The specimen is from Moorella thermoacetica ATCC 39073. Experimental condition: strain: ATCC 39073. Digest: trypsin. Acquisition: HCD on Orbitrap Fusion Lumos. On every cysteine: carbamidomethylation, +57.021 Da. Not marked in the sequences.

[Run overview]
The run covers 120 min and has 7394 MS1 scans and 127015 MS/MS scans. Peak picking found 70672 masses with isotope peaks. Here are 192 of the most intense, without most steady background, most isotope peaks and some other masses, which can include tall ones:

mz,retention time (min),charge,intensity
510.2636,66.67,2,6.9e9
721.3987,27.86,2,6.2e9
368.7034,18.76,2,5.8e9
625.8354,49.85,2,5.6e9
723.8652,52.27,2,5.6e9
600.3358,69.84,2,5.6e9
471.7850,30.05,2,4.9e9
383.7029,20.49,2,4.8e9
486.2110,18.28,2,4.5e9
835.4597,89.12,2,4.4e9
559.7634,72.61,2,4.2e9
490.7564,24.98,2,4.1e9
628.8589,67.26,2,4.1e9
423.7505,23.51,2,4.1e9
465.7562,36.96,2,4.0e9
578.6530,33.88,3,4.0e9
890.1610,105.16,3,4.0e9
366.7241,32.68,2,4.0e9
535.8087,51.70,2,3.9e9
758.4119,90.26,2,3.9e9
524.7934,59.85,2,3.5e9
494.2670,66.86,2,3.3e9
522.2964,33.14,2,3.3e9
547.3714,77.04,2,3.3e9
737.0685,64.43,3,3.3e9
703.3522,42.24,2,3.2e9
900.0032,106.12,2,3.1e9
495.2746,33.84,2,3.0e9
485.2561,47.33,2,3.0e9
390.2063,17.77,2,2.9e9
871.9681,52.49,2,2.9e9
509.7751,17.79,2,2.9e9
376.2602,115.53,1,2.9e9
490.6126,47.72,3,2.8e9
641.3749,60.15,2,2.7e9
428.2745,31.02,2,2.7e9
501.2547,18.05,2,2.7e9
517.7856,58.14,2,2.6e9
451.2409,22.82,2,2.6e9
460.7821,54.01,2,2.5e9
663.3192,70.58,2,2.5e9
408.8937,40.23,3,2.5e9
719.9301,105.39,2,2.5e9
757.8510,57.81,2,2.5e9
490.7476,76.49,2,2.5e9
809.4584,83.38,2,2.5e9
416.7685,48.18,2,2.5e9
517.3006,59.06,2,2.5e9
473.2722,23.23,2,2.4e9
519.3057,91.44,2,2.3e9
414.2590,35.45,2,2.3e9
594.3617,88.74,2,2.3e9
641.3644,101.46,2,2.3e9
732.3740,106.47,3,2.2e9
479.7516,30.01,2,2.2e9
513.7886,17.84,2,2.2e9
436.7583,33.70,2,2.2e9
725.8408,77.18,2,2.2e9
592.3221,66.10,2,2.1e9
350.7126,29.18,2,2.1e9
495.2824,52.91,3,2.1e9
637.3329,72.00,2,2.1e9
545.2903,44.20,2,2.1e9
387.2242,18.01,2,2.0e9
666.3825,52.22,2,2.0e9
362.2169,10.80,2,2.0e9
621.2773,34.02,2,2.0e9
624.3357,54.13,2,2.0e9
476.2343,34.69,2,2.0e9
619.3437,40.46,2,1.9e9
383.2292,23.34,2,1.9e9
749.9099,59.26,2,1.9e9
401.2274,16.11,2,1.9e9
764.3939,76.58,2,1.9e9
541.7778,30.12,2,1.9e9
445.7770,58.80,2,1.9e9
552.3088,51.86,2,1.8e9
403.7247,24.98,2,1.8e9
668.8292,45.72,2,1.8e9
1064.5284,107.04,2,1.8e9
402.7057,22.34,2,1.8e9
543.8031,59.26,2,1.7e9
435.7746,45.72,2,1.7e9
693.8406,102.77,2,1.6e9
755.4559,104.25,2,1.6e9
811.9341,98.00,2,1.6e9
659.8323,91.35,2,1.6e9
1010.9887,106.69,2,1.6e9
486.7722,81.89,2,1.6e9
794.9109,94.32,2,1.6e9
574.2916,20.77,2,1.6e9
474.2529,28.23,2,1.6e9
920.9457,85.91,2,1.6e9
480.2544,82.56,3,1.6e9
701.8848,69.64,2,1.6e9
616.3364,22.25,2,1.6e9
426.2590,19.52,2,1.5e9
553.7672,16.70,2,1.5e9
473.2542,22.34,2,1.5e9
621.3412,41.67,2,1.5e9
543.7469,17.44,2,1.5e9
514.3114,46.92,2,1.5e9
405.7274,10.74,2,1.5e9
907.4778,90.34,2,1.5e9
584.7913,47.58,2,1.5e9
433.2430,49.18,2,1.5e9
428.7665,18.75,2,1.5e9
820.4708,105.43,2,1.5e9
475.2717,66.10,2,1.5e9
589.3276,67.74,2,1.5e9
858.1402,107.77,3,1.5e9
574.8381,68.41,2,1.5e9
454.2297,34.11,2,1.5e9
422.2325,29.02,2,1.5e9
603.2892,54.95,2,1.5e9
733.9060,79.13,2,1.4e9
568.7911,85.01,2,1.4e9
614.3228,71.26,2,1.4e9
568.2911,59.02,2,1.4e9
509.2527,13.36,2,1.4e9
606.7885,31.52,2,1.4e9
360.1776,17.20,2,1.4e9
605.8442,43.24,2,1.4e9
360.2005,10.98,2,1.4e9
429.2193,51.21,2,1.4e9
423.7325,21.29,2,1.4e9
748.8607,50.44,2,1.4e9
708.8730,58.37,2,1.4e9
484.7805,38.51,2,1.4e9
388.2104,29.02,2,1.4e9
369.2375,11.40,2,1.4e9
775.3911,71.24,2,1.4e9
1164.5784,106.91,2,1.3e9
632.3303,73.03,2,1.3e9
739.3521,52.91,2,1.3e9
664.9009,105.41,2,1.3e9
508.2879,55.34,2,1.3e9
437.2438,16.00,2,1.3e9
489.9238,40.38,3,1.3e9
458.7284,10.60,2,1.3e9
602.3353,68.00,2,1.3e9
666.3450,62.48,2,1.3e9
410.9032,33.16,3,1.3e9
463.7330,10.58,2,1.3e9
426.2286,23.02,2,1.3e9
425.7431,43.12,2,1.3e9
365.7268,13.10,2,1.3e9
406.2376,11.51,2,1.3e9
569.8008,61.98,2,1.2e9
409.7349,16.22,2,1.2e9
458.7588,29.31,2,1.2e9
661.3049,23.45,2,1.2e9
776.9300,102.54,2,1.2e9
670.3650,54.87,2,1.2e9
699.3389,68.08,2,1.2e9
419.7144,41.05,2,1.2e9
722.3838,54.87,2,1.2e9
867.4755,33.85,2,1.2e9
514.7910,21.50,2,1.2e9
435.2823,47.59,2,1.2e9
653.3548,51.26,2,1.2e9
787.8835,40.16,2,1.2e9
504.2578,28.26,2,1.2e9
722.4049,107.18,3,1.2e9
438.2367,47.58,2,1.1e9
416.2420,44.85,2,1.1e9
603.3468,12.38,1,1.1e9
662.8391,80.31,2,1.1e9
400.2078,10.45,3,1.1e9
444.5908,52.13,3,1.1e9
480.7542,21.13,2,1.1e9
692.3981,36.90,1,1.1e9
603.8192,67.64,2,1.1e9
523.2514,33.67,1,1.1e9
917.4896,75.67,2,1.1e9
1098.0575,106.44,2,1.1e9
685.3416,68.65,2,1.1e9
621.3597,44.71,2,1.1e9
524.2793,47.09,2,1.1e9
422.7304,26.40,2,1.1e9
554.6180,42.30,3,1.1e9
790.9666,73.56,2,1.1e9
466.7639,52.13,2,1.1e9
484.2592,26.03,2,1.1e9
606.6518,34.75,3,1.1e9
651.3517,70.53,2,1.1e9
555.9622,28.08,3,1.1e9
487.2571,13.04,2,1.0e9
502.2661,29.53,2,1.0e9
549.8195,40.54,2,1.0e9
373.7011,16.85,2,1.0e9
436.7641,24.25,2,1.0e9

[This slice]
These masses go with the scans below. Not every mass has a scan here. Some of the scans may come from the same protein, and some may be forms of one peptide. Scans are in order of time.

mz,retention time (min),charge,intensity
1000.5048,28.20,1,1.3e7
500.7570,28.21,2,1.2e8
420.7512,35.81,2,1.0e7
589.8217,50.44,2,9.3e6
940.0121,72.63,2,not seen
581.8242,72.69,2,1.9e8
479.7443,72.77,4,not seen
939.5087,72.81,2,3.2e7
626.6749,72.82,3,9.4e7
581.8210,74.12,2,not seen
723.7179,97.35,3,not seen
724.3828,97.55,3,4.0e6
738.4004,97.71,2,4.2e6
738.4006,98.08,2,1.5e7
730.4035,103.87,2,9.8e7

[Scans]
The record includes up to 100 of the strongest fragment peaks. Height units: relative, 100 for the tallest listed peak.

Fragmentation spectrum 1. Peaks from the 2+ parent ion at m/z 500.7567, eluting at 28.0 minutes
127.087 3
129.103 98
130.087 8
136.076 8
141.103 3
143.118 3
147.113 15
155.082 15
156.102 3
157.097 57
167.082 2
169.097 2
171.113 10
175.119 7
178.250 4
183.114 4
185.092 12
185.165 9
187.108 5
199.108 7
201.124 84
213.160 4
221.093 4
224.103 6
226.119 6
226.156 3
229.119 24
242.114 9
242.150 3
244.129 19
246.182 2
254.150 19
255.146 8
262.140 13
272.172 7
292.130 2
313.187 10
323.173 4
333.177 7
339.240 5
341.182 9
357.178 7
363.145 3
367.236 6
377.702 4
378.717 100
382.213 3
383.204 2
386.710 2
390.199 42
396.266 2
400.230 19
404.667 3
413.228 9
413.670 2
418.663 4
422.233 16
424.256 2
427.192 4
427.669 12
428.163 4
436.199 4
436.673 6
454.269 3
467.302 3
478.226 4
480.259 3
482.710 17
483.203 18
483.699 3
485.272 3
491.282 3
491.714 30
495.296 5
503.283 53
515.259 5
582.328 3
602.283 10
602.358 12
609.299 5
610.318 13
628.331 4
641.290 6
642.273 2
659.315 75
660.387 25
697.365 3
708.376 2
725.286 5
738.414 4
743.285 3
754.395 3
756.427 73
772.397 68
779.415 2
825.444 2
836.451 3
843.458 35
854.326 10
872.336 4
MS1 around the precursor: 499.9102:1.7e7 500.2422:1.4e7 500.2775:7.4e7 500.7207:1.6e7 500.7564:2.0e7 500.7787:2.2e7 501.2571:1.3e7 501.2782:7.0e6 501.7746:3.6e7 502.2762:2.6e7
Fragment ions: 175.119 = y1, 272.172 = y2, 400.230 = y3, 515.259 = y4, 659.315 = y6, 772.397 = y7, 229.119 = b2, 255.146 = y2-17, 383.204 = y3-17, 201.124 = a2
Peptide: DIIGSDQPR
Chance of being right: 99%
Source protein: Pyridoxal 5'-phosphate synthase subunit PdxT (pdxT, Q2RMI9)
Looks chimeric with: GVSPGVLGADK [z=2] - 147.113 = y1, 157.097 = b2, 244.129 = b3, 262.140 = y2, 333.177 = y3, 341.182 = b4, 390.199 = y4, 503.283 = y5, 738.414 = b9, 756.427 = y8, 843.458 = y9

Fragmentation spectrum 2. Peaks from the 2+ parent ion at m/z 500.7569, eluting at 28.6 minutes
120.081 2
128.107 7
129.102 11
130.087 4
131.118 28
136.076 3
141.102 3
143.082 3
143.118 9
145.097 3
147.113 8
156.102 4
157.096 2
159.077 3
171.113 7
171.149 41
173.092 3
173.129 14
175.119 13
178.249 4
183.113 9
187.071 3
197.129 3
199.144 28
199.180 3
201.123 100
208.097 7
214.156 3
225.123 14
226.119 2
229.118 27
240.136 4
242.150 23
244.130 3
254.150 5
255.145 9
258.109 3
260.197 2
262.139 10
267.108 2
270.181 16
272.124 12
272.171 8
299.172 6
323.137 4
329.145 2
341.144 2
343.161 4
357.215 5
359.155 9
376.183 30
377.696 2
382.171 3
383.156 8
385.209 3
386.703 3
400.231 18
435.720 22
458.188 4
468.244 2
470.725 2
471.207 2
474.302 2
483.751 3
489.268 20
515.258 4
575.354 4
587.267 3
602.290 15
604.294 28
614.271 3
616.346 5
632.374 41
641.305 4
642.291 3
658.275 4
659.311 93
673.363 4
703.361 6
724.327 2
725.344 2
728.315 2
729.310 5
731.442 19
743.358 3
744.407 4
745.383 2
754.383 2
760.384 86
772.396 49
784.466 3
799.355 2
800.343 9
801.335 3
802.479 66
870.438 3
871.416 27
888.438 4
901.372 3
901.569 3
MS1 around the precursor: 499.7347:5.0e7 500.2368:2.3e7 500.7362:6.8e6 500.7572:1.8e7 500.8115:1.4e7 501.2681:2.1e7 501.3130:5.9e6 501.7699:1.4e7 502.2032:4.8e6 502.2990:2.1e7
The same precursor as scan 1. The peaks in common include that scan's b2, y1, y2, y3, y4, y6 and y7.
Fragment ions: 175.119 = y1, 272.171 = y2, 400.231 = y3, 515.258 = y4, 602.290 = y5, 659.311 = y6, 772.396 = y7, 386.703 = y7(2+), 229.118 = b2, 255.145 = y2-17, 641.305 = y6-18, 642.291 = y6-17, 754.383 = y7-18, 377.696 = y7-18(2+), 468.244 = b5-18, 201.123 = a2, 341.144 = internal DQP
Peptide: DIIGSDQPR
Chance of being right: 99%
Source protein: Pyridoxal 5'-phosphate synthase subunit PdxT (pdxT, Q2RMI9)
Looks chimeric with: LQGVDINDK [z=2] - 147.113 = y1, 242.150 = b2, 262.139 = y2, 299.172 = b3, 376.183 = y3, 489.268 = y4, 604.294 = y5, 703.361 = y6, 760.384 = y7, 888.438 = y8

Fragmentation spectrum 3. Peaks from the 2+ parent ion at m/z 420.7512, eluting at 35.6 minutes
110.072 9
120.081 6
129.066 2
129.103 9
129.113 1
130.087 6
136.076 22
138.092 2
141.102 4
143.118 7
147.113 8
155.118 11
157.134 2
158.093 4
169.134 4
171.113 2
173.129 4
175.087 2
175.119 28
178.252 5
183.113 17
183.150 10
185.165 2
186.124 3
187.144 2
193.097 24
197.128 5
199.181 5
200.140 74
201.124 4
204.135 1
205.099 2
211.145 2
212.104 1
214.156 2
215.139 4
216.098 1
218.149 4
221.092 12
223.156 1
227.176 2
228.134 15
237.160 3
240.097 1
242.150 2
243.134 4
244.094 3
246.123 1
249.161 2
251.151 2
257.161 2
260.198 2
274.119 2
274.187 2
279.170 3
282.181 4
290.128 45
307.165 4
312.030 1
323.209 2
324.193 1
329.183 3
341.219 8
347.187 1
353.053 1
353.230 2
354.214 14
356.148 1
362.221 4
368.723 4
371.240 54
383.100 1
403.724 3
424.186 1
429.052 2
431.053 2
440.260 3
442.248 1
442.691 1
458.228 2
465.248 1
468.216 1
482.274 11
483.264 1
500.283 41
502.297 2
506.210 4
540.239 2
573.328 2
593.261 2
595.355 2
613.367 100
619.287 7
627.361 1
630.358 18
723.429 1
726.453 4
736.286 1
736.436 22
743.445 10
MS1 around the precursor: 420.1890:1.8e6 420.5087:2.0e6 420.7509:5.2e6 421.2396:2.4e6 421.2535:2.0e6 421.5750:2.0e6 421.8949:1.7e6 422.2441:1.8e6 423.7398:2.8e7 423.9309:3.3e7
Fragment ions: 175.119 = y1, 274.187 = y2, 371.240 = y3, 500.283 = y4, 613.367 = y5, 726.453 = y6, 228.134 = b2, 341.219 = b3, 158.093 = y1-17, 257.161 = y2-17, 353.230 = y3-18, 354.214 = y3-17, 482.274 = y4-18, 595.355 = y5-18, 323.209 = b3-18, 324.193 = b3-17, 200.140 = a2, 169.134 = internal PV-28, 197.128 = internal PV, 199.181 = internal LL-28, 215.139 = internal LE-28, 227.176 = internal LL, 243.134 = internal LE, 129.113 = immonium R
Peptide: NLLEPVR
Chance of being right: 99%
Source protein: Pyridoxal 5'-phosphate synthase subunit PdxT (pdxT, Q2RMI9)

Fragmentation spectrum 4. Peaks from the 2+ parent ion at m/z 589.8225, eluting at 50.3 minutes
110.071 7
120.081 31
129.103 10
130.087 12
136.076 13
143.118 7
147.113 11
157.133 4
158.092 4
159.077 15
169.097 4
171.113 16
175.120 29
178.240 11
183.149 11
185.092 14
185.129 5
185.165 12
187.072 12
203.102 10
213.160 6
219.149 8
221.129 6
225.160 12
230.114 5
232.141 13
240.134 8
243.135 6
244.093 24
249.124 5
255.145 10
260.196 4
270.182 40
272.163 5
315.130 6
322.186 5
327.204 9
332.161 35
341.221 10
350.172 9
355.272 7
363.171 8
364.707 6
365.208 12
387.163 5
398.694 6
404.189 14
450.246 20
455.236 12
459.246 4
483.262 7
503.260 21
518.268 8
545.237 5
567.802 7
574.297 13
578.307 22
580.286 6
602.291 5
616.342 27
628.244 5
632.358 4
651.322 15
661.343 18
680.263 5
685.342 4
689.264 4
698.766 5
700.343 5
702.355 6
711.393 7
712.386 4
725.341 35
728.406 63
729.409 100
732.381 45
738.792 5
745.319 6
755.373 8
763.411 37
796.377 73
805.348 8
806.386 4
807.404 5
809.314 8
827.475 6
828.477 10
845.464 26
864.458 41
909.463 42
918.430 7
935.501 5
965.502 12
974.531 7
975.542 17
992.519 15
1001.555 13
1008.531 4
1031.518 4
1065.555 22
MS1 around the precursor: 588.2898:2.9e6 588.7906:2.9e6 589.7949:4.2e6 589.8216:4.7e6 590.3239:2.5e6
Fragment ions: 175.120 = y1, 322.186 = y2, 450.246 = y4, 578.307 = y5, 725.341 = y6, 363.171 = y6(2+), 796.377 = y7, 398.694 = y7(2+), 909.463 = y8, 455.236 = y8(2+), 1008.531 = y9, 1065.555 = y10, 171.113 = b2, 270.182 = b3, 158.092 = y1-17, 661.343 = y6-64, 732.381 = y7-64, 845.464 = y8-64, 1001.555 = y10-64, 711.393 = b7-18, 143.118 = a2, 341.221 = internal GVLA, 120.081 = immonium F
Peptide: IGVLAM[Oxidation]QGAFR
Chance of being right: 99%
Source protein: Pyridoxal 5'-phosphate synthase subunit PdxT (pdxT, Q2RMI9)
Looks chimeric with: DAGATFIVNDR [z=2] - 187.072 = b2, 244.093 = b3, 315.130 = b4, 404.189 = y3, 503.260 = y4, 616.342 = y5, 763.411 = y6, 864.458 = y7, 935.501 = y8, 992.519 = y9

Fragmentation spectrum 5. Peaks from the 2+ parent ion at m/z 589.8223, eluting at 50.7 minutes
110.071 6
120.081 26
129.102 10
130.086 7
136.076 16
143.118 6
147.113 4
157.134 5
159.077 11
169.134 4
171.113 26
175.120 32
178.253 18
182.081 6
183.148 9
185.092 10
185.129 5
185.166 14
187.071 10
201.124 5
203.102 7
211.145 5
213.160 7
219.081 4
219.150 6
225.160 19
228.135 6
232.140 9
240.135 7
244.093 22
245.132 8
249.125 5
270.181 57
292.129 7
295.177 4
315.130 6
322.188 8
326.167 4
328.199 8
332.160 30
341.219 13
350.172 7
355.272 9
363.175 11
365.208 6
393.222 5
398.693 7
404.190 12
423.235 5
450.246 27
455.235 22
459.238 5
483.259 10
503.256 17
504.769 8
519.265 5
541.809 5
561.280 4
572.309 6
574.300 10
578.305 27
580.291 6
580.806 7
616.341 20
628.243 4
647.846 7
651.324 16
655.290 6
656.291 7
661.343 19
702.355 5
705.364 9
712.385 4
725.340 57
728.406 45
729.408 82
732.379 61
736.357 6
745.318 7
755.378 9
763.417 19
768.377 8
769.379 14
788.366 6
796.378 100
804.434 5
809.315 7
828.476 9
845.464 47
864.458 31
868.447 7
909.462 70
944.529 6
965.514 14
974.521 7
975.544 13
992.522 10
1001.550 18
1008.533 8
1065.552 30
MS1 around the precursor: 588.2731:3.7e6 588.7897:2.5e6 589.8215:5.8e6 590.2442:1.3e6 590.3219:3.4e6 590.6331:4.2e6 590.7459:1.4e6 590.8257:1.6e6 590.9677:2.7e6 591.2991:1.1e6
The same precursor as scan 4 and at about the same time. Recurring here: scan 4's y6, y6(2+), y7, y7(2+), y8, y8(2+), y9 and y10.
Fragment ions: 175.120 = y1, 322.188 = y2, 393.222 = y3, 450.246 = y4, 578.305 = y5, 725.340 = y6, 363.175 = y6(2+), 796.378 = y7, 398.693 = y7(2+), 909.462 = y8, 455.235 = y8(2+), 1008.533 = y9, 504.769 = y9(2+), 1065.552 = y10, 171.113 = b2, 270.181 = b3, 561.280 = y5-17, 661.343 = y6-64, 732.379 = y7-64, 845.464 = y8-64, 423.235 = y8-64(2+), 944.529 = y9-64, 1001.550 = y10-64, 143.118 = a2, 157.134 = internal LA-28, 185.129 = internal LA, 185.166 = internal VL-28, 213.160 = internal VL, 219.081 = internal AM[Oxidation], 341.219 = internal GVLA, 120.081 = immonium F
Peptide: IGVLAM[Oxidation]QGAFR
Chance of being right: 99%
Source protein: Pyridoxal 5'-phosphate synthase subunit PdxT (pdxT, Q2RMI9)
Looks chimeric with: DAGATFIVNDR [z=2] - 187.071 = b2, 244.093 = b3, 315.130 = b4, 404.190 = y3, 503.256 = y4, 616.341 = y5, 864.458 = y7, 992.522 = y9

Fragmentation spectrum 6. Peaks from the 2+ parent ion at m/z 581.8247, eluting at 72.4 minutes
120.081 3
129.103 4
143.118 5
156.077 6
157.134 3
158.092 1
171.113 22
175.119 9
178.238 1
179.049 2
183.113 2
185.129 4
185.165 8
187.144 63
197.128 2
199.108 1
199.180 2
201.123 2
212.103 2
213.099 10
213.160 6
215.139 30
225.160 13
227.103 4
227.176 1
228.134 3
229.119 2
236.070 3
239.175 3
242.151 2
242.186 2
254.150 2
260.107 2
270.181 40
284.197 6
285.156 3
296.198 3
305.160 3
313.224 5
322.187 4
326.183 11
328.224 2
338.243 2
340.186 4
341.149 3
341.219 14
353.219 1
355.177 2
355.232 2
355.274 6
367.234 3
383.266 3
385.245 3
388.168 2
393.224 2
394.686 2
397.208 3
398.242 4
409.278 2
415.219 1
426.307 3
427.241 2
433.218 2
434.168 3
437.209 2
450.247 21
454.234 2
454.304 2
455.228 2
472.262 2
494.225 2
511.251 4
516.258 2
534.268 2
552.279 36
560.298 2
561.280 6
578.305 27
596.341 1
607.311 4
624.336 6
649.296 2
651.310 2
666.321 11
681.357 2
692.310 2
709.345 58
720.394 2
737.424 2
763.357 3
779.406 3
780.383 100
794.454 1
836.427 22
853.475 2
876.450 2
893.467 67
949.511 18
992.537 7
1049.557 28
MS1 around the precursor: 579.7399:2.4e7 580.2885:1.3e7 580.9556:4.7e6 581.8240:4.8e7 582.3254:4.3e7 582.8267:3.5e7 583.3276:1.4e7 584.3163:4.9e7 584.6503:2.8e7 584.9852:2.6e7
Relative to scan 5, this peptide measures about 16.00 Da lighter. Recurring here: scan 5's b2, b3, y1, y2, y3, y4 and y5. Moved by the same mass, divided by the ion's charge: scan 5's y6 to 709.345, y6(2+) to 355.177, y7 to 780.383, y8 to 893.467, y9 to 992.537.
Fragment ions: 175.119 = y1, 322.187 = y2, 393.224 = y3, 450.247 = y4, 578.305 = y5, 709.345 = y6, 355.177 = y6(2+), 780.383 = y7, 893.467 = y8, 992.537 = y9, 1049.557 = y10, 171.113 = b2, 270.181 = b3, 383.266 = b4, 454.304 = b5, 158.092 = y1-17, 305.160 = y2-17, 433.218 = y4-17, 561.280 = y5-17, 763.357 = y7-17, 143.118 = a2, 242.186 = a3, 426.307 = a5, 157.134 = internal LA-28, 185.129 = internal LA, 185.165 = internal VL-28, 213.160 = internal VL, 260.107 = internal MQ, 284.197 = internal VLA, 341.219 = internal GVLA, 388.168 = internal AMQG, 120.081 = immonium F
Peptide: IGVLAMQGAFR
Chance of being right: 99%
Source protein: Pyridoxal 5'-phosphate synthase subunit PdxT (pdxT, Q2RMI9)

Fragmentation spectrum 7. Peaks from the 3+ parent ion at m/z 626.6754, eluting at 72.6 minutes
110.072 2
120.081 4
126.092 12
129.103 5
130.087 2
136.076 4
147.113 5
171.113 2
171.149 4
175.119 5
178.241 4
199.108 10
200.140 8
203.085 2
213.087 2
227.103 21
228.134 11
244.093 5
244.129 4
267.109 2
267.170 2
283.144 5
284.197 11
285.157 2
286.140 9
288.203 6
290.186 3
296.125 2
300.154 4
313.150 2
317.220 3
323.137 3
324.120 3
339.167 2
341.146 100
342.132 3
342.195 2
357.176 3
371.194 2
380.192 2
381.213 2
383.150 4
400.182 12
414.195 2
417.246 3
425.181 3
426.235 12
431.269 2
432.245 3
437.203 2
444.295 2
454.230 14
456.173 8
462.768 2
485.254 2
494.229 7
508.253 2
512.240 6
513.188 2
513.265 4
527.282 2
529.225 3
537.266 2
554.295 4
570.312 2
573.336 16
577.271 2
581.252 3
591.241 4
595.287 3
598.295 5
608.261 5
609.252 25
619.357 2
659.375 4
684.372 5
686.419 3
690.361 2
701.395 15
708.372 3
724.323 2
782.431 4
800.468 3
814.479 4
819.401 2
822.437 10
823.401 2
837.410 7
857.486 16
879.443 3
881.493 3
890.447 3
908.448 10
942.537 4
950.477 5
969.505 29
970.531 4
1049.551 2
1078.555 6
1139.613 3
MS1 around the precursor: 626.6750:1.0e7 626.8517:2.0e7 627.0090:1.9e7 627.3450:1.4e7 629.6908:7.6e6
Fragment ions: 175.119 = y1, 288.203 = y2, 417.246 = y3, 573.336 = y5, 701.395 = y6, 800.468 = y7, 857.486 = y8, 267.109 = b2, 380.192 = b3, 508.253 = b4, 595.287 = b5, 708.372 = b6, 837.410 = b7, 908.448 = b8, 1078.555 = b10, 684.372 = y6-17, 342.195 = y6-18(2+), 577.271 = b5-18, 690.361 = b6-18, 819.401 = b7-18, 110.072 = immonium H
Peptide: EHIQSLEALGVQGVEIR
Chance of being right: 99%
Source protein: Pyridoxal 5'-phosphate synthase subunit PdxT (pdxT, Q2RMI9)
Looks chimeric with: AMVAMEYLAPR [z=2] - 203.085 = b2, 619.357 = y5, 879.443 = y7, 950.477 = y8, 1049.551 = y9

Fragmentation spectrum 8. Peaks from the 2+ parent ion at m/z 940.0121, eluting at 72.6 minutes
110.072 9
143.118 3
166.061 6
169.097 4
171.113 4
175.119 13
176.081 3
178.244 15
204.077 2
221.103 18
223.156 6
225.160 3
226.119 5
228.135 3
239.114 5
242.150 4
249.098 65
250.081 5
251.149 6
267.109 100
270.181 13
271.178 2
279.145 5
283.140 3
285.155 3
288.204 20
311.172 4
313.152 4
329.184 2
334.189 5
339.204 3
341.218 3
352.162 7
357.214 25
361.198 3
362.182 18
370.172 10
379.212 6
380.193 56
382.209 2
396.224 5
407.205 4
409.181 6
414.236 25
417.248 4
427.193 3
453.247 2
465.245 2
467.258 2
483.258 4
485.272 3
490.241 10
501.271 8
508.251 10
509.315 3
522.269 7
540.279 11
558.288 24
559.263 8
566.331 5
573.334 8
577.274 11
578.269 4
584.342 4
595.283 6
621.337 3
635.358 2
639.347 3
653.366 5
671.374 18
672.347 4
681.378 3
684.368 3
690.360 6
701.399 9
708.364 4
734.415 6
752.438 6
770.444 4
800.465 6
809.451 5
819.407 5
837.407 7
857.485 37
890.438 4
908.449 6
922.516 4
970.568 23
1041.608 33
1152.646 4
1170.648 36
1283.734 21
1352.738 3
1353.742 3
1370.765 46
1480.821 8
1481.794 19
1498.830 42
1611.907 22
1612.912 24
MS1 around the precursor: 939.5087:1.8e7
Fragment ions: 175.119 = y1, 288.204 = y2, 417.248 = y3, 573.334 = y5, 701.399 = y6, 800.465 = y7, 857.485 = y8, 970.568 = y9, 1041.608 = y10, 1170.648 = y11, 1283.734 = y12, 1370.765 = y13, 1498.830 = y14, 1611.907 = y15, 267.109 = b2, 380.193 = b3, 508.251 = b4, 595.283 = b5, 708.364 = b6, 837.407 = b7, 908.449 = b8, 271.178 = y2-17, 684.368 = y6-17, 1152.646 = y11-18, 1353.742 = y13-17, 1480.821 = y14-18, 1481.794 = y14-17, 249.098 = b2-18, 362.182 = b3-18, 490.241 = b4-18, 577.274 = b5-18, 690.360 = b6-18, 819.407 = b7-18, 890.438 = b8-18, 239.114 = a2, 143.118 = internal LG-28, 171.113 = internal LG, 223.156 = internal HI-28, 228.135 = internal VQ, 242.150 = internal IQ, 251.149 = internal HI, 270.181 = internal LGV, 285.155 = internal GVQ, 311.172 = internal IQS-18, 329.184 = internal IQS, 341.218 = internal ALGV, 379.212 = internal HIQ, 110.072 = immonium H, 1612.912 = y15+i
Peptide: EHIQSLEALGVQGVEIR as its M+1 isotope
Chance of being right: 99%
Source protein: Pyridoxal 5'-phosphate synthase subunit PdxT (pdxT, Q2RMI9)

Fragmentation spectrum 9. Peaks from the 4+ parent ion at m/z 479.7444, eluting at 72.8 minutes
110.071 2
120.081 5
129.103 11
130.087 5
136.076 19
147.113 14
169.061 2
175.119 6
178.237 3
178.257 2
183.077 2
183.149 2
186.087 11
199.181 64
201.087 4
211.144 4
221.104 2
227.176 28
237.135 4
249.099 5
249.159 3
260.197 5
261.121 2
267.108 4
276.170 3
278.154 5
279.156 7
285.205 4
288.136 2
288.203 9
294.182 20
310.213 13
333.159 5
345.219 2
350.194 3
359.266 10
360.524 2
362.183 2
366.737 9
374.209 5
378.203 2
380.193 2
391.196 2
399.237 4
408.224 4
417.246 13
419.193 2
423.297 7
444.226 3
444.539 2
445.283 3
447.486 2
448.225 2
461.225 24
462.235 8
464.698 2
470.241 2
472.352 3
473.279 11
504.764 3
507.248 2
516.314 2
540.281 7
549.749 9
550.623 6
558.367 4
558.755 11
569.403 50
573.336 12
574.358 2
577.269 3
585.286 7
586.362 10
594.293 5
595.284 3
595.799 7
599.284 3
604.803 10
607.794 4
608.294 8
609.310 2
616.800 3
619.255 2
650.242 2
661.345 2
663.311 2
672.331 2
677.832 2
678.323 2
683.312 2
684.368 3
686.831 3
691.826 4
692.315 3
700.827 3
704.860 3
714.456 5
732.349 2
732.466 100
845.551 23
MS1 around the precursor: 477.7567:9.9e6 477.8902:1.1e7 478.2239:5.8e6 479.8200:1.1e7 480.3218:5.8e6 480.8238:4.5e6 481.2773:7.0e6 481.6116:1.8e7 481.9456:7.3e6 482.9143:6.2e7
Fragment ions: no assignments
Peptide: unknown

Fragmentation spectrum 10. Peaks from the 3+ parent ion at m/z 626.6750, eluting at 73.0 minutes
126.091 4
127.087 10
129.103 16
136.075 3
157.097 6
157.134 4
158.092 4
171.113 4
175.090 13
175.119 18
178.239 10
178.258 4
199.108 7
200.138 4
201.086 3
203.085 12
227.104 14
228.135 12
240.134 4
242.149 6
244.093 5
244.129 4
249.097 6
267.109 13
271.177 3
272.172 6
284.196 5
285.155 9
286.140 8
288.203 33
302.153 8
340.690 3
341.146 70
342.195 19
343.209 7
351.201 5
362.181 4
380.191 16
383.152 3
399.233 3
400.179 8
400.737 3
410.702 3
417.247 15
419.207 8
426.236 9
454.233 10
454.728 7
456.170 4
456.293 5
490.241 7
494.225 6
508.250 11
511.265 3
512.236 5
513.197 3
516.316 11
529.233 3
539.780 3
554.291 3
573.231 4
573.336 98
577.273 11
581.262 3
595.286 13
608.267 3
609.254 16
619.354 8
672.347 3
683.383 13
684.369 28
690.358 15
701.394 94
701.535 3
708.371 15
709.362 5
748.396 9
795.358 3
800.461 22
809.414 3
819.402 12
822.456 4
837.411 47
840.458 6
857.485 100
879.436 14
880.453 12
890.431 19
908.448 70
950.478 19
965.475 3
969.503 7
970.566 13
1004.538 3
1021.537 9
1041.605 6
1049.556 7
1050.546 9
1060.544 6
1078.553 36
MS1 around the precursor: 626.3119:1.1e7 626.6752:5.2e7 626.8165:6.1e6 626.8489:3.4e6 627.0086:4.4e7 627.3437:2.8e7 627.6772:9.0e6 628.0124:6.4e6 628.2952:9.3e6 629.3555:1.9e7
Same precursor as scan 7 and at about the same time. Recurring here: scan 7's b10, y1, y2, y3, y5, y6, y7 and y8.
Fragment ions: 175.119 = y1, 288.203 = y2, 417.247 = y3, 516.316 = y4, 573.336 = y5, 701.394 = y6, 351.201 = y6(2+), 800.461 = y7, 400.737 = y7(2+), 857.485 = y8, 970.566 = y9, 1041.605 = y10, 267.109 = b2, 380.191 = b3, 508.250 = b4, 595.286 = b5, 708.371 = b6, 837.411 = b7, 419.207 = b7(2+), 908.448 = b8, 454.728 = b8(2+), 1021.537 = b9, 511.265 = b9(2+), 1078.553 = b10, 539.780 = b10(2+), 158.092 = y1-17, 271.177 = y2-17, 399.233 = y3-18, 683.383 = y6-18, 684.369 = y6-17, 342.195 = y6-18(2+), 840.458 = y8-17, 249.097 = b2-18, 362.181 = b3-18, 490.241 = b4-18, 577.273 = b5-18, 690.358 = b6-18, 819.402 = b7-18, 890.431 = b8-18, 1060.544 = b10-18, 809.414 = a7, 880.453 = a8, 129.103 = internal GV-28, 157.097 = internal GV, 171.113 = internal LG, 200.138 = internal VQ-28, 201.086 = internal EA, 228.135 = internal VQ, 242.149 = internal IQ, 285.155 = internal GVQ, 286.140 = internal GVE
Peptide: EHIQSLEALGVQGVEIR
Chance of being right: 99%
Source protein: Pyridoxal 5'-phosphate synthase subunit PdxT (pdxT, Q2RMI9)
Looks chimeric with: AMVAMEYLAPR [z=2] - 203.085 = b2, 272.172 = y2, 302.153 = b3, 343.209 = y3, 456.293 = y4, 619.354 = y5, 748.396 = y6, 879.436 = y7, 950.478 = y8

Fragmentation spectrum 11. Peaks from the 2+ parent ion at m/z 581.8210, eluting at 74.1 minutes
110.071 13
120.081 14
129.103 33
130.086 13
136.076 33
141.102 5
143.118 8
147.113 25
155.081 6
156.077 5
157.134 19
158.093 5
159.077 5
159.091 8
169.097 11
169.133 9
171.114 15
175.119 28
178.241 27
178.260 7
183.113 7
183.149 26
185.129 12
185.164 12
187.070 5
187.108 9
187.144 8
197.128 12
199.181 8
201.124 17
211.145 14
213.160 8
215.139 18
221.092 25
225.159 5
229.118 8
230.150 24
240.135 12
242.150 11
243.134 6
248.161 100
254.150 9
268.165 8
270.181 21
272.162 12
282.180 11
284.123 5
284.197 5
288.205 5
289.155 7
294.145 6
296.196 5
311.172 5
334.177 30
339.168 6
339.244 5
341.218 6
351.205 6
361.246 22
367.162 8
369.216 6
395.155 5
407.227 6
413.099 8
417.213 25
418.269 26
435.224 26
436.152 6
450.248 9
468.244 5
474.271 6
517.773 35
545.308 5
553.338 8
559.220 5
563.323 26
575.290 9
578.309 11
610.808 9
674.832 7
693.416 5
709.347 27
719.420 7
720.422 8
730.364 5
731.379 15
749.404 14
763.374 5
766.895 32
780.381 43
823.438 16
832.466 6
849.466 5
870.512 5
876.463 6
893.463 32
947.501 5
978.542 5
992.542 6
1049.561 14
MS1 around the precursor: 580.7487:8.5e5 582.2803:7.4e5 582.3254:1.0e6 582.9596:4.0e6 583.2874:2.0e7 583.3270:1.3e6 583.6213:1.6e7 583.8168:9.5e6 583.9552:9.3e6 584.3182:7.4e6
The same precursor as scan 6, but 2 min later. Shared peaks include scan 6's y1, y4, y5, y6, y7, y8, y9 and y10.
Fragment ions: 175.119 = y1, 450.248 = y4, 578.309 = y5, 709.347 = y6, 780.381 = y7, 893.463 = y8, 992.542 = y9, 1049.561 = y10, 171.114 = b2, 270.181 = b3, 158.093 = y1-17, 823.438 = b9-18, 143.118 = a2, 120.081 = immonium F
Peptide: IGVLAMQGAFR
Chance of being right: 90%
Source protein: Pyridoxal 5'-phosphate synthase subunit PdxT (pdxT, Q2RMI9)

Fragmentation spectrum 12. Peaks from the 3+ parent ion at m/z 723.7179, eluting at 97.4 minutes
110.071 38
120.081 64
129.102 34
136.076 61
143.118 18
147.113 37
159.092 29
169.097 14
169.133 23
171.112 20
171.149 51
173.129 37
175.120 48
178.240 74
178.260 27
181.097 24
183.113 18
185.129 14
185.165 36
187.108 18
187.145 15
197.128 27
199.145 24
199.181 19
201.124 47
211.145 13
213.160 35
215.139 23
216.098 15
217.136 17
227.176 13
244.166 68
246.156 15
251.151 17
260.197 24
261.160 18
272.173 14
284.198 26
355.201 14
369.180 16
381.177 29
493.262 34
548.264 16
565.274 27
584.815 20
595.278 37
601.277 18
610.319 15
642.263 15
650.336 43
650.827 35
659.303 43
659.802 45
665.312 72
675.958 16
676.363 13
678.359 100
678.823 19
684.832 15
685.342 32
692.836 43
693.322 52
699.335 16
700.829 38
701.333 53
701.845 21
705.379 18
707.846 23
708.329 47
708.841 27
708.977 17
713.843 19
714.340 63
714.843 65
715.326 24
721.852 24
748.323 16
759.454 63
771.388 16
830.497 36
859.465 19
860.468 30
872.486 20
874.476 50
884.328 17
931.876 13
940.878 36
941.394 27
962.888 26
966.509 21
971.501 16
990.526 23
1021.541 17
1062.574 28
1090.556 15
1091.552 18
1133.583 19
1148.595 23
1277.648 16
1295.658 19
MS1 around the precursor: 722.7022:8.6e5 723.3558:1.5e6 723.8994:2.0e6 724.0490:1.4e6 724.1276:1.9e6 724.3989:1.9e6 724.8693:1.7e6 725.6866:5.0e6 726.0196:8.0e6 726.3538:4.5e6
Fragment ions: 175.120 = y1, 246.156 = y2, 759.454 = y7, 830.497 = y8, 990.526 = y9, 1148.595 = y11, 1295.658 = y12, 251.151 = b2, 565.274 = b6, 678.359 = b7, 874.476 = b9, 1021.541 = b10, 1277.648 = y12-18, 110.071 = immonium H, 120.081 = immonium F
Peptide: HLAEGGLPVFGTCAGMVLLAR
Chance of being right: 99%
Source protein: Pyridoxal 5'-phosphate synthase subunit PdxT (pdxT, Q2RMI9)

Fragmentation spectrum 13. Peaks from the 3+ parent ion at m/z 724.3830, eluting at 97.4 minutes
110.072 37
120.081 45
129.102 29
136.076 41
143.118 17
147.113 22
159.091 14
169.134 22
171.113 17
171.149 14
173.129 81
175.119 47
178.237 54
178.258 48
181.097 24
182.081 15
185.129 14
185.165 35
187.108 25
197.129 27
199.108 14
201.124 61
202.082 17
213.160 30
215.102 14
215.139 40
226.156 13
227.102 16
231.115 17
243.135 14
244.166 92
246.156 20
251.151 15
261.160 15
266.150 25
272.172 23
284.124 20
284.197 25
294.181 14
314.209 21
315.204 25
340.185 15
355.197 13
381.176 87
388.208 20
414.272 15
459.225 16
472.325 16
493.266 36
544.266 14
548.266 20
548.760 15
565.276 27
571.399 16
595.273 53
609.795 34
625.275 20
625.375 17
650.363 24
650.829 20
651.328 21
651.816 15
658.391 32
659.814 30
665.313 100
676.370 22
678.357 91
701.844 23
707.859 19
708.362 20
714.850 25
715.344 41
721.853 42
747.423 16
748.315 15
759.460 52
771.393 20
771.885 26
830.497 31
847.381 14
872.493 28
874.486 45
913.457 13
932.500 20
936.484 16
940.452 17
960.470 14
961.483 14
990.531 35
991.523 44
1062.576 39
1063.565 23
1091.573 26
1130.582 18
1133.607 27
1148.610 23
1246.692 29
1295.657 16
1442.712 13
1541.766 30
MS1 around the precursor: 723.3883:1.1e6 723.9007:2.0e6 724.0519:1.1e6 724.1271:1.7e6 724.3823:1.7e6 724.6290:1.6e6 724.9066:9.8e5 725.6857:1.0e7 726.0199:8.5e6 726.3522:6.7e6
Fragment ions: 175.119 = y1, 246.156 = y2, 472.325 = y4, 571.399 = y5, 759.460 = y7, 830.497 = y8, 990.531 = y9, 1091.573 = y10, 1148.610 = y11, 1295.657 = y12, 251.151 = b2, 565.276 = b6, 678.357 = b7, 388.208 = b8(2+), 874.486 = b9, 1130.582 = y11-18, 650.363 = a7, 110.072 = immonium H, 120.081 = immonium F
Peptide: HLAEGGLPVFGTCAGMVLLAR as its M+2 isotope
Chance of being right: 99%
Source protein: Pyridoxal 5'-phosphate synthase subunit PdxT (pdxT, Q2RMI9)

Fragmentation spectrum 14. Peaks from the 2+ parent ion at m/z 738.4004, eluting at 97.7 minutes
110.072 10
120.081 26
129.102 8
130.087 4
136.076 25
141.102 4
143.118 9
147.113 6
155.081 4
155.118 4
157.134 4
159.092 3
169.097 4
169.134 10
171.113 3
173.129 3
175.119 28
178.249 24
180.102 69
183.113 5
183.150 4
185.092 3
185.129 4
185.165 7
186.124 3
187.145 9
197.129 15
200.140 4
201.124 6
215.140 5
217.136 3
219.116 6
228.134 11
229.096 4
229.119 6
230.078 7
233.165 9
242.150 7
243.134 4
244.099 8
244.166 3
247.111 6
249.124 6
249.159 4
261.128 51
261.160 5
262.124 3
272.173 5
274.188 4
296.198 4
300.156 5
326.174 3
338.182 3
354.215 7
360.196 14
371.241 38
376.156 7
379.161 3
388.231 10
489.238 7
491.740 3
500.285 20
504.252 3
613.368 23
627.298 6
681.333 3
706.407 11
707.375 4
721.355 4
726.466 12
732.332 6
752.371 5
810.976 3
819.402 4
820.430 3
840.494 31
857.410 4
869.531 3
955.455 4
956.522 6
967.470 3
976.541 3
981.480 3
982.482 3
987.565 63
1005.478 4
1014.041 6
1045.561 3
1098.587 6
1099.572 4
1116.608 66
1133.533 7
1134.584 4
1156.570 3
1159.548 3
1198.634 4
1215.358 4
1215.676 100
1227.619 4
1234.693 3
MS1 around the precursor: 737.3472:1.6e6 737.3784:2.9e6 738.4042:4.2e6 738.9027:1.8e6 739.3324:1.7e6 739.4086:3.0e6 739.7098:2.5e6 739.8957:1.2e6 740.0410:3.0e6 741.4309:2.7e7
Relative to scan 3, this peptide measures about 635.30 Da heavier. Recurring here: scan 3's y1, y2, y3, y4 and y5.
Fragment ions: 175.119 = y1, 274.188 = y2, 371.241 = y3, 500.285 = y4, 613.368 = y5, 840.494 = y7, 987.565 = y8, 1116.608 = y9, 1215.676 = y10, 261.128 = b2, 360.196 = b3, 489.238 = b4, 354.215 = y3-17, 1099.572 = y9-17, 197.129 = b2-64, 296.198 = b3-64, 706.407 = precursor-64(2+), 200.140 = internal NL-28, 201.124 = internal VE-28, 215.140 = internal LE-28, 219.116 = internal M[Oxidation]V-28, 228.134 = internal NL, 229.119 = internal VE, 243.134 = internal LE, 247.111 = internal M[Oxidation]V, 326.174 = internal EPV, 376.156 = internal M[Oxidation]VE, 120.081 = immonium F
Peptide: LM[Oxidation]VEFNLLEPVR
Chance of being right: 99%
Source protein: Pyridoxal 5'-phosphate synthase subunit PdxT (pdxT, Q2RMI9)

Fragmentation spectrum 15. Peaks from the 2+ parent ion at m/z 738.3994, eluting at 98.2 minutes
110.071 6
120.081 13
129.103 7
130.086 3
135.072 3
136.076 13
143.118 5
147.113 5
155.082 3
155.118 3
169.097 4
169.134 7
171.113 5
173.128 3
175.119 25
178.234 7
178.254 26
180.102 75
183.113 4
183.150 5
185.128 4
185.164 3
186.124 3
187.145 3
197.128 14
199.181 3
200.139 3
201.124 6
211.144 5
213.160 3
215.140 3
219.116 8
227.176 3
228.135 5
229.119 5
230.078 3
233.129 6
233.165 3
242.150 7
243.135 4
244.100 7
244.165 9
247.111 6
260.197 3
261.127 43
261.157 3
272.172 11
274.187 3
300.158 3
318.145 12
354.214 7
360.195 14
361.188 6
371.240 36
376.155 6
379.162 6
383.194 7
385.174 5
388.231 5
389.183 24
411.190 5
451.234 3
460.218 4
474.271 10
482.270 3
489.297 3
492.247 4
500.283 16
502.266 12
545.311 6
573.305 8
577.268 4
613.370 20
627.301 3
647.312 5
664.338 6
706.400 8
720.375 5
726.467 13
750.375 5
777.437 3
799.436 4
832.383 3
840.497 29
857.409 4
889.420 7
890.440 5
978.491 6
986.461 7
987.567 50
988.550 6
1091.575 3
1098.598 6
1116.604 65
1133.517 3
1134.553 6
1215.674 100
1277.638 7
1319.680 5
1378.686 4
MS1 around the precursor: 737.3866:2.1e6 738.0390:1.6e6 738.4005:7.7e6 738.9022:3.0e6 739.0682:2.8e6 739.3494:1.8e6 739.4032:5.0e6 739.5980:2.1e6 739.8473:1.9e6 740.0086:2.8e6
Same precursor as scan 14. The peaks in common include scan 14's y2, y3, y4, y5, y7, y8, y9 and y10.
Fragment ions: 175.119 = y1, 274.187 = y2, 371.240 = y3, 500.283 = y4, 613.370 = y5, 840.497 = y7, 987.567 = y8, 1116.604 = y9, 1215.674 = y10, 261.127 = b2, 360.195 = b3, 354.214 = y3-17, 482.270 = y4-18, 1098.598 = y9-18, 197.128 = b2-64, 799.436 = b7-64, 233.129 = a2, 706.400 = precursor-64(2+), 199.181 = internal LL-28, 200.139 = internal NL-28, 201.124 = internal VE-28, 215.140 = internal LE-28, 219.116 = internal M[Oxidation]V-28, 227.176 = internal LL, 228.135 = internal NL, 229.119 = internal VE, 243.135 = internal LE, 247.111 = internal M[Oxidation]V, 376.155 = internal M[Oxidation]VE, 120.081 = immonium F
Peptide: LM[Oxidation]VEFNLLEPVR
Chance of being right: 99%
Source protein: Pyridoxal 5'-phosphate synthase subunit PdxT (pdxT, Q2RMI9)

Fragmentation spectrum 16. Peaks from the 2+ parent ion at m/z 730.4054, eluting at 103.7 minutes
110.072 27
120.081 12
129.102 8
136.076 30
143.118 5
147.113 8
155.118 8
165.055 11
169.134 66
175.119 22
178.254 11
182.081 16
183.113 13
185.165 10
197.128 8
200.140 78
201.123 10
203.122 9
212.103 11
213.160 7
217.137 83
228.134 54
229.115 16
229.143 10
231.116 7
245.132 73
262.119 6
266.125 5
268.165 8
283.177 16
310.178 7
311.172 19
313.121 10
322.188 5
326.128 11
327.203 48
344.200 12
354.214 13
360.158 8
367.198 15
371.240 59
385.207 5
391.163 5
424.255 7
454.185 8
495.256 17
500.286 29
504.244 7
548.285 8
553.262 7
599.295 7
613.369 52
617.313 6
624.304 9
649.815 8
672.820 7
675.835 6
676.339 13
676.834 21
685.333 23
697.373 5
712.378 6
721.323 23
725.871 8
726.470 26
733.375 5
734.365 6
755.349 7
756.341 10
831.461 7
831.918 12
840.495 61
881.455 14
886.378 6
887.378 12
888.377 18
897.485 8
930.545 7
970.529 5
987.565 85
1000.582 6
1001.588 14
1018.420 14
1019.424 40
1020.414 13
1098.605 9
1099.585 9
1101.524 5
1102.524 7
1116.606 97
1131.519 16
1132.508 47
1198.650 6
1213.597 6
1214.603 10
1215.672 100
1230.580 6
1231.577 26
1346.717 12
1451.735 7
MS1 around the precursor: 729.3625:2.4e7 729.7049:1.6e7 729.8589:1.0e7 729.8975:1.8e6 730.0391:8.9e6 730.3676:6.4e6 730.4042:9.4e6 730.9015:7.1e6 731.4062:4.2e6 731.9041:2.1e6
Against scan 15, this peptide measures about 15.99 Da lighter. Recurring here: that scan's y1, y3, y4, y5, y7, y8, y9 and y10. Moved by the same mass: that scan's b2 to 245.132, b3 to 344.200.
Fragment ions: 175.119 = y1, 371.240 = y3, 500.286 = y4, 613.369 = y5, 840.495 = y7, 987.565 = y8, 1116.606 = y9, 1215.672 = y10, 1346.717 = y11, 245.132 = b2, 344.200 = b3, 354.214 = y3-17, 970.529 = y8-17, 1098.605 = y9-18, 1099.585 = y9-17, 1198.650 = y10-17, 217.137 = a2, 360.158 = internal MVE, 391.163 = internal EFN, 504.244 = internal EFNL, 120.081 = immonium F
Peptide: LMVEFNLLEPVR
Chance of being right: 99%
Source protein: Pyridoxal 5'-phosphate synthase subunit PdxT (pdxT, Q2RMI9)
Looks chimeric with: NLVIMMMEGAGYK [z=2] - 147.113 = y1, 228.134 = b2, 310.178 = y2, 327.203 = b3, 367.198 = y3, 495.256 = y5, 624.304 = y6, 886.378 = y8

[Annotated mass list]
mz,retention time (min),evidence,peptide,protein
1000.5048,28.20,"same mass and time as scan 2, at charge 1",DIIGSDQPR,pdxT
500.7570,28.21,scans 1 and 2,DIIGSDQPR,pdxT
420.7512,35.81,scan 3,NLLEPVR,pdxT
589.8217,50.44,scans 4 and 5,IGVLAM[Oxidation]QGAFR,pdxT
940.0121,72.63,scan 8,EHIQSLEALGVQGVEIR as its M+1 isotope,pdxT
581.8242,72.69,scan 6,IGVLAMQGAFR,pdxT
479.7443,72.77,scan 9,unknown,-
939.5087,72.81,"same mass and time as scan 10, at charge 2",EHIQSLEALGVQGVEIR,pdxT
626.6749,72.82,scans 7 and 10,EHIQSLEALGVQGVEIR,pdxT
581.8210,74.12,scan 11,IGVLAMQGAFR,pdxT
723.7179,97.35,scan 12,HLAEGGLPVFGTCAGMVLLAR,pdxT
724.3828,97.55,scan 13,HLAEGGLPVFGTCAGMVLLAR as its M+2 isotope,pdxT
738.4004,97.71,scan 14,LM[Oxidation]VEFNLLEPVR,pdxT
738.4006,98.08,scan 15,LM[Oxidation]VEFNLLEPVR,pdxT
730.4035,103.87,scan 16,LMVEFNLLEPVR,pdxT

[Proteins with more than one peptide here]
- Scans 1, 2, 3, 4, 5, 6, 7, 8, 10, 11, 12, 13, 14, 15 and 16: 6 peptides of Pyridoxal 5'-phosphate synthase subunit PdxT (pdxT, Q2RMI9). These scans cover residues 3-30 and 54-95 of its 188 residues.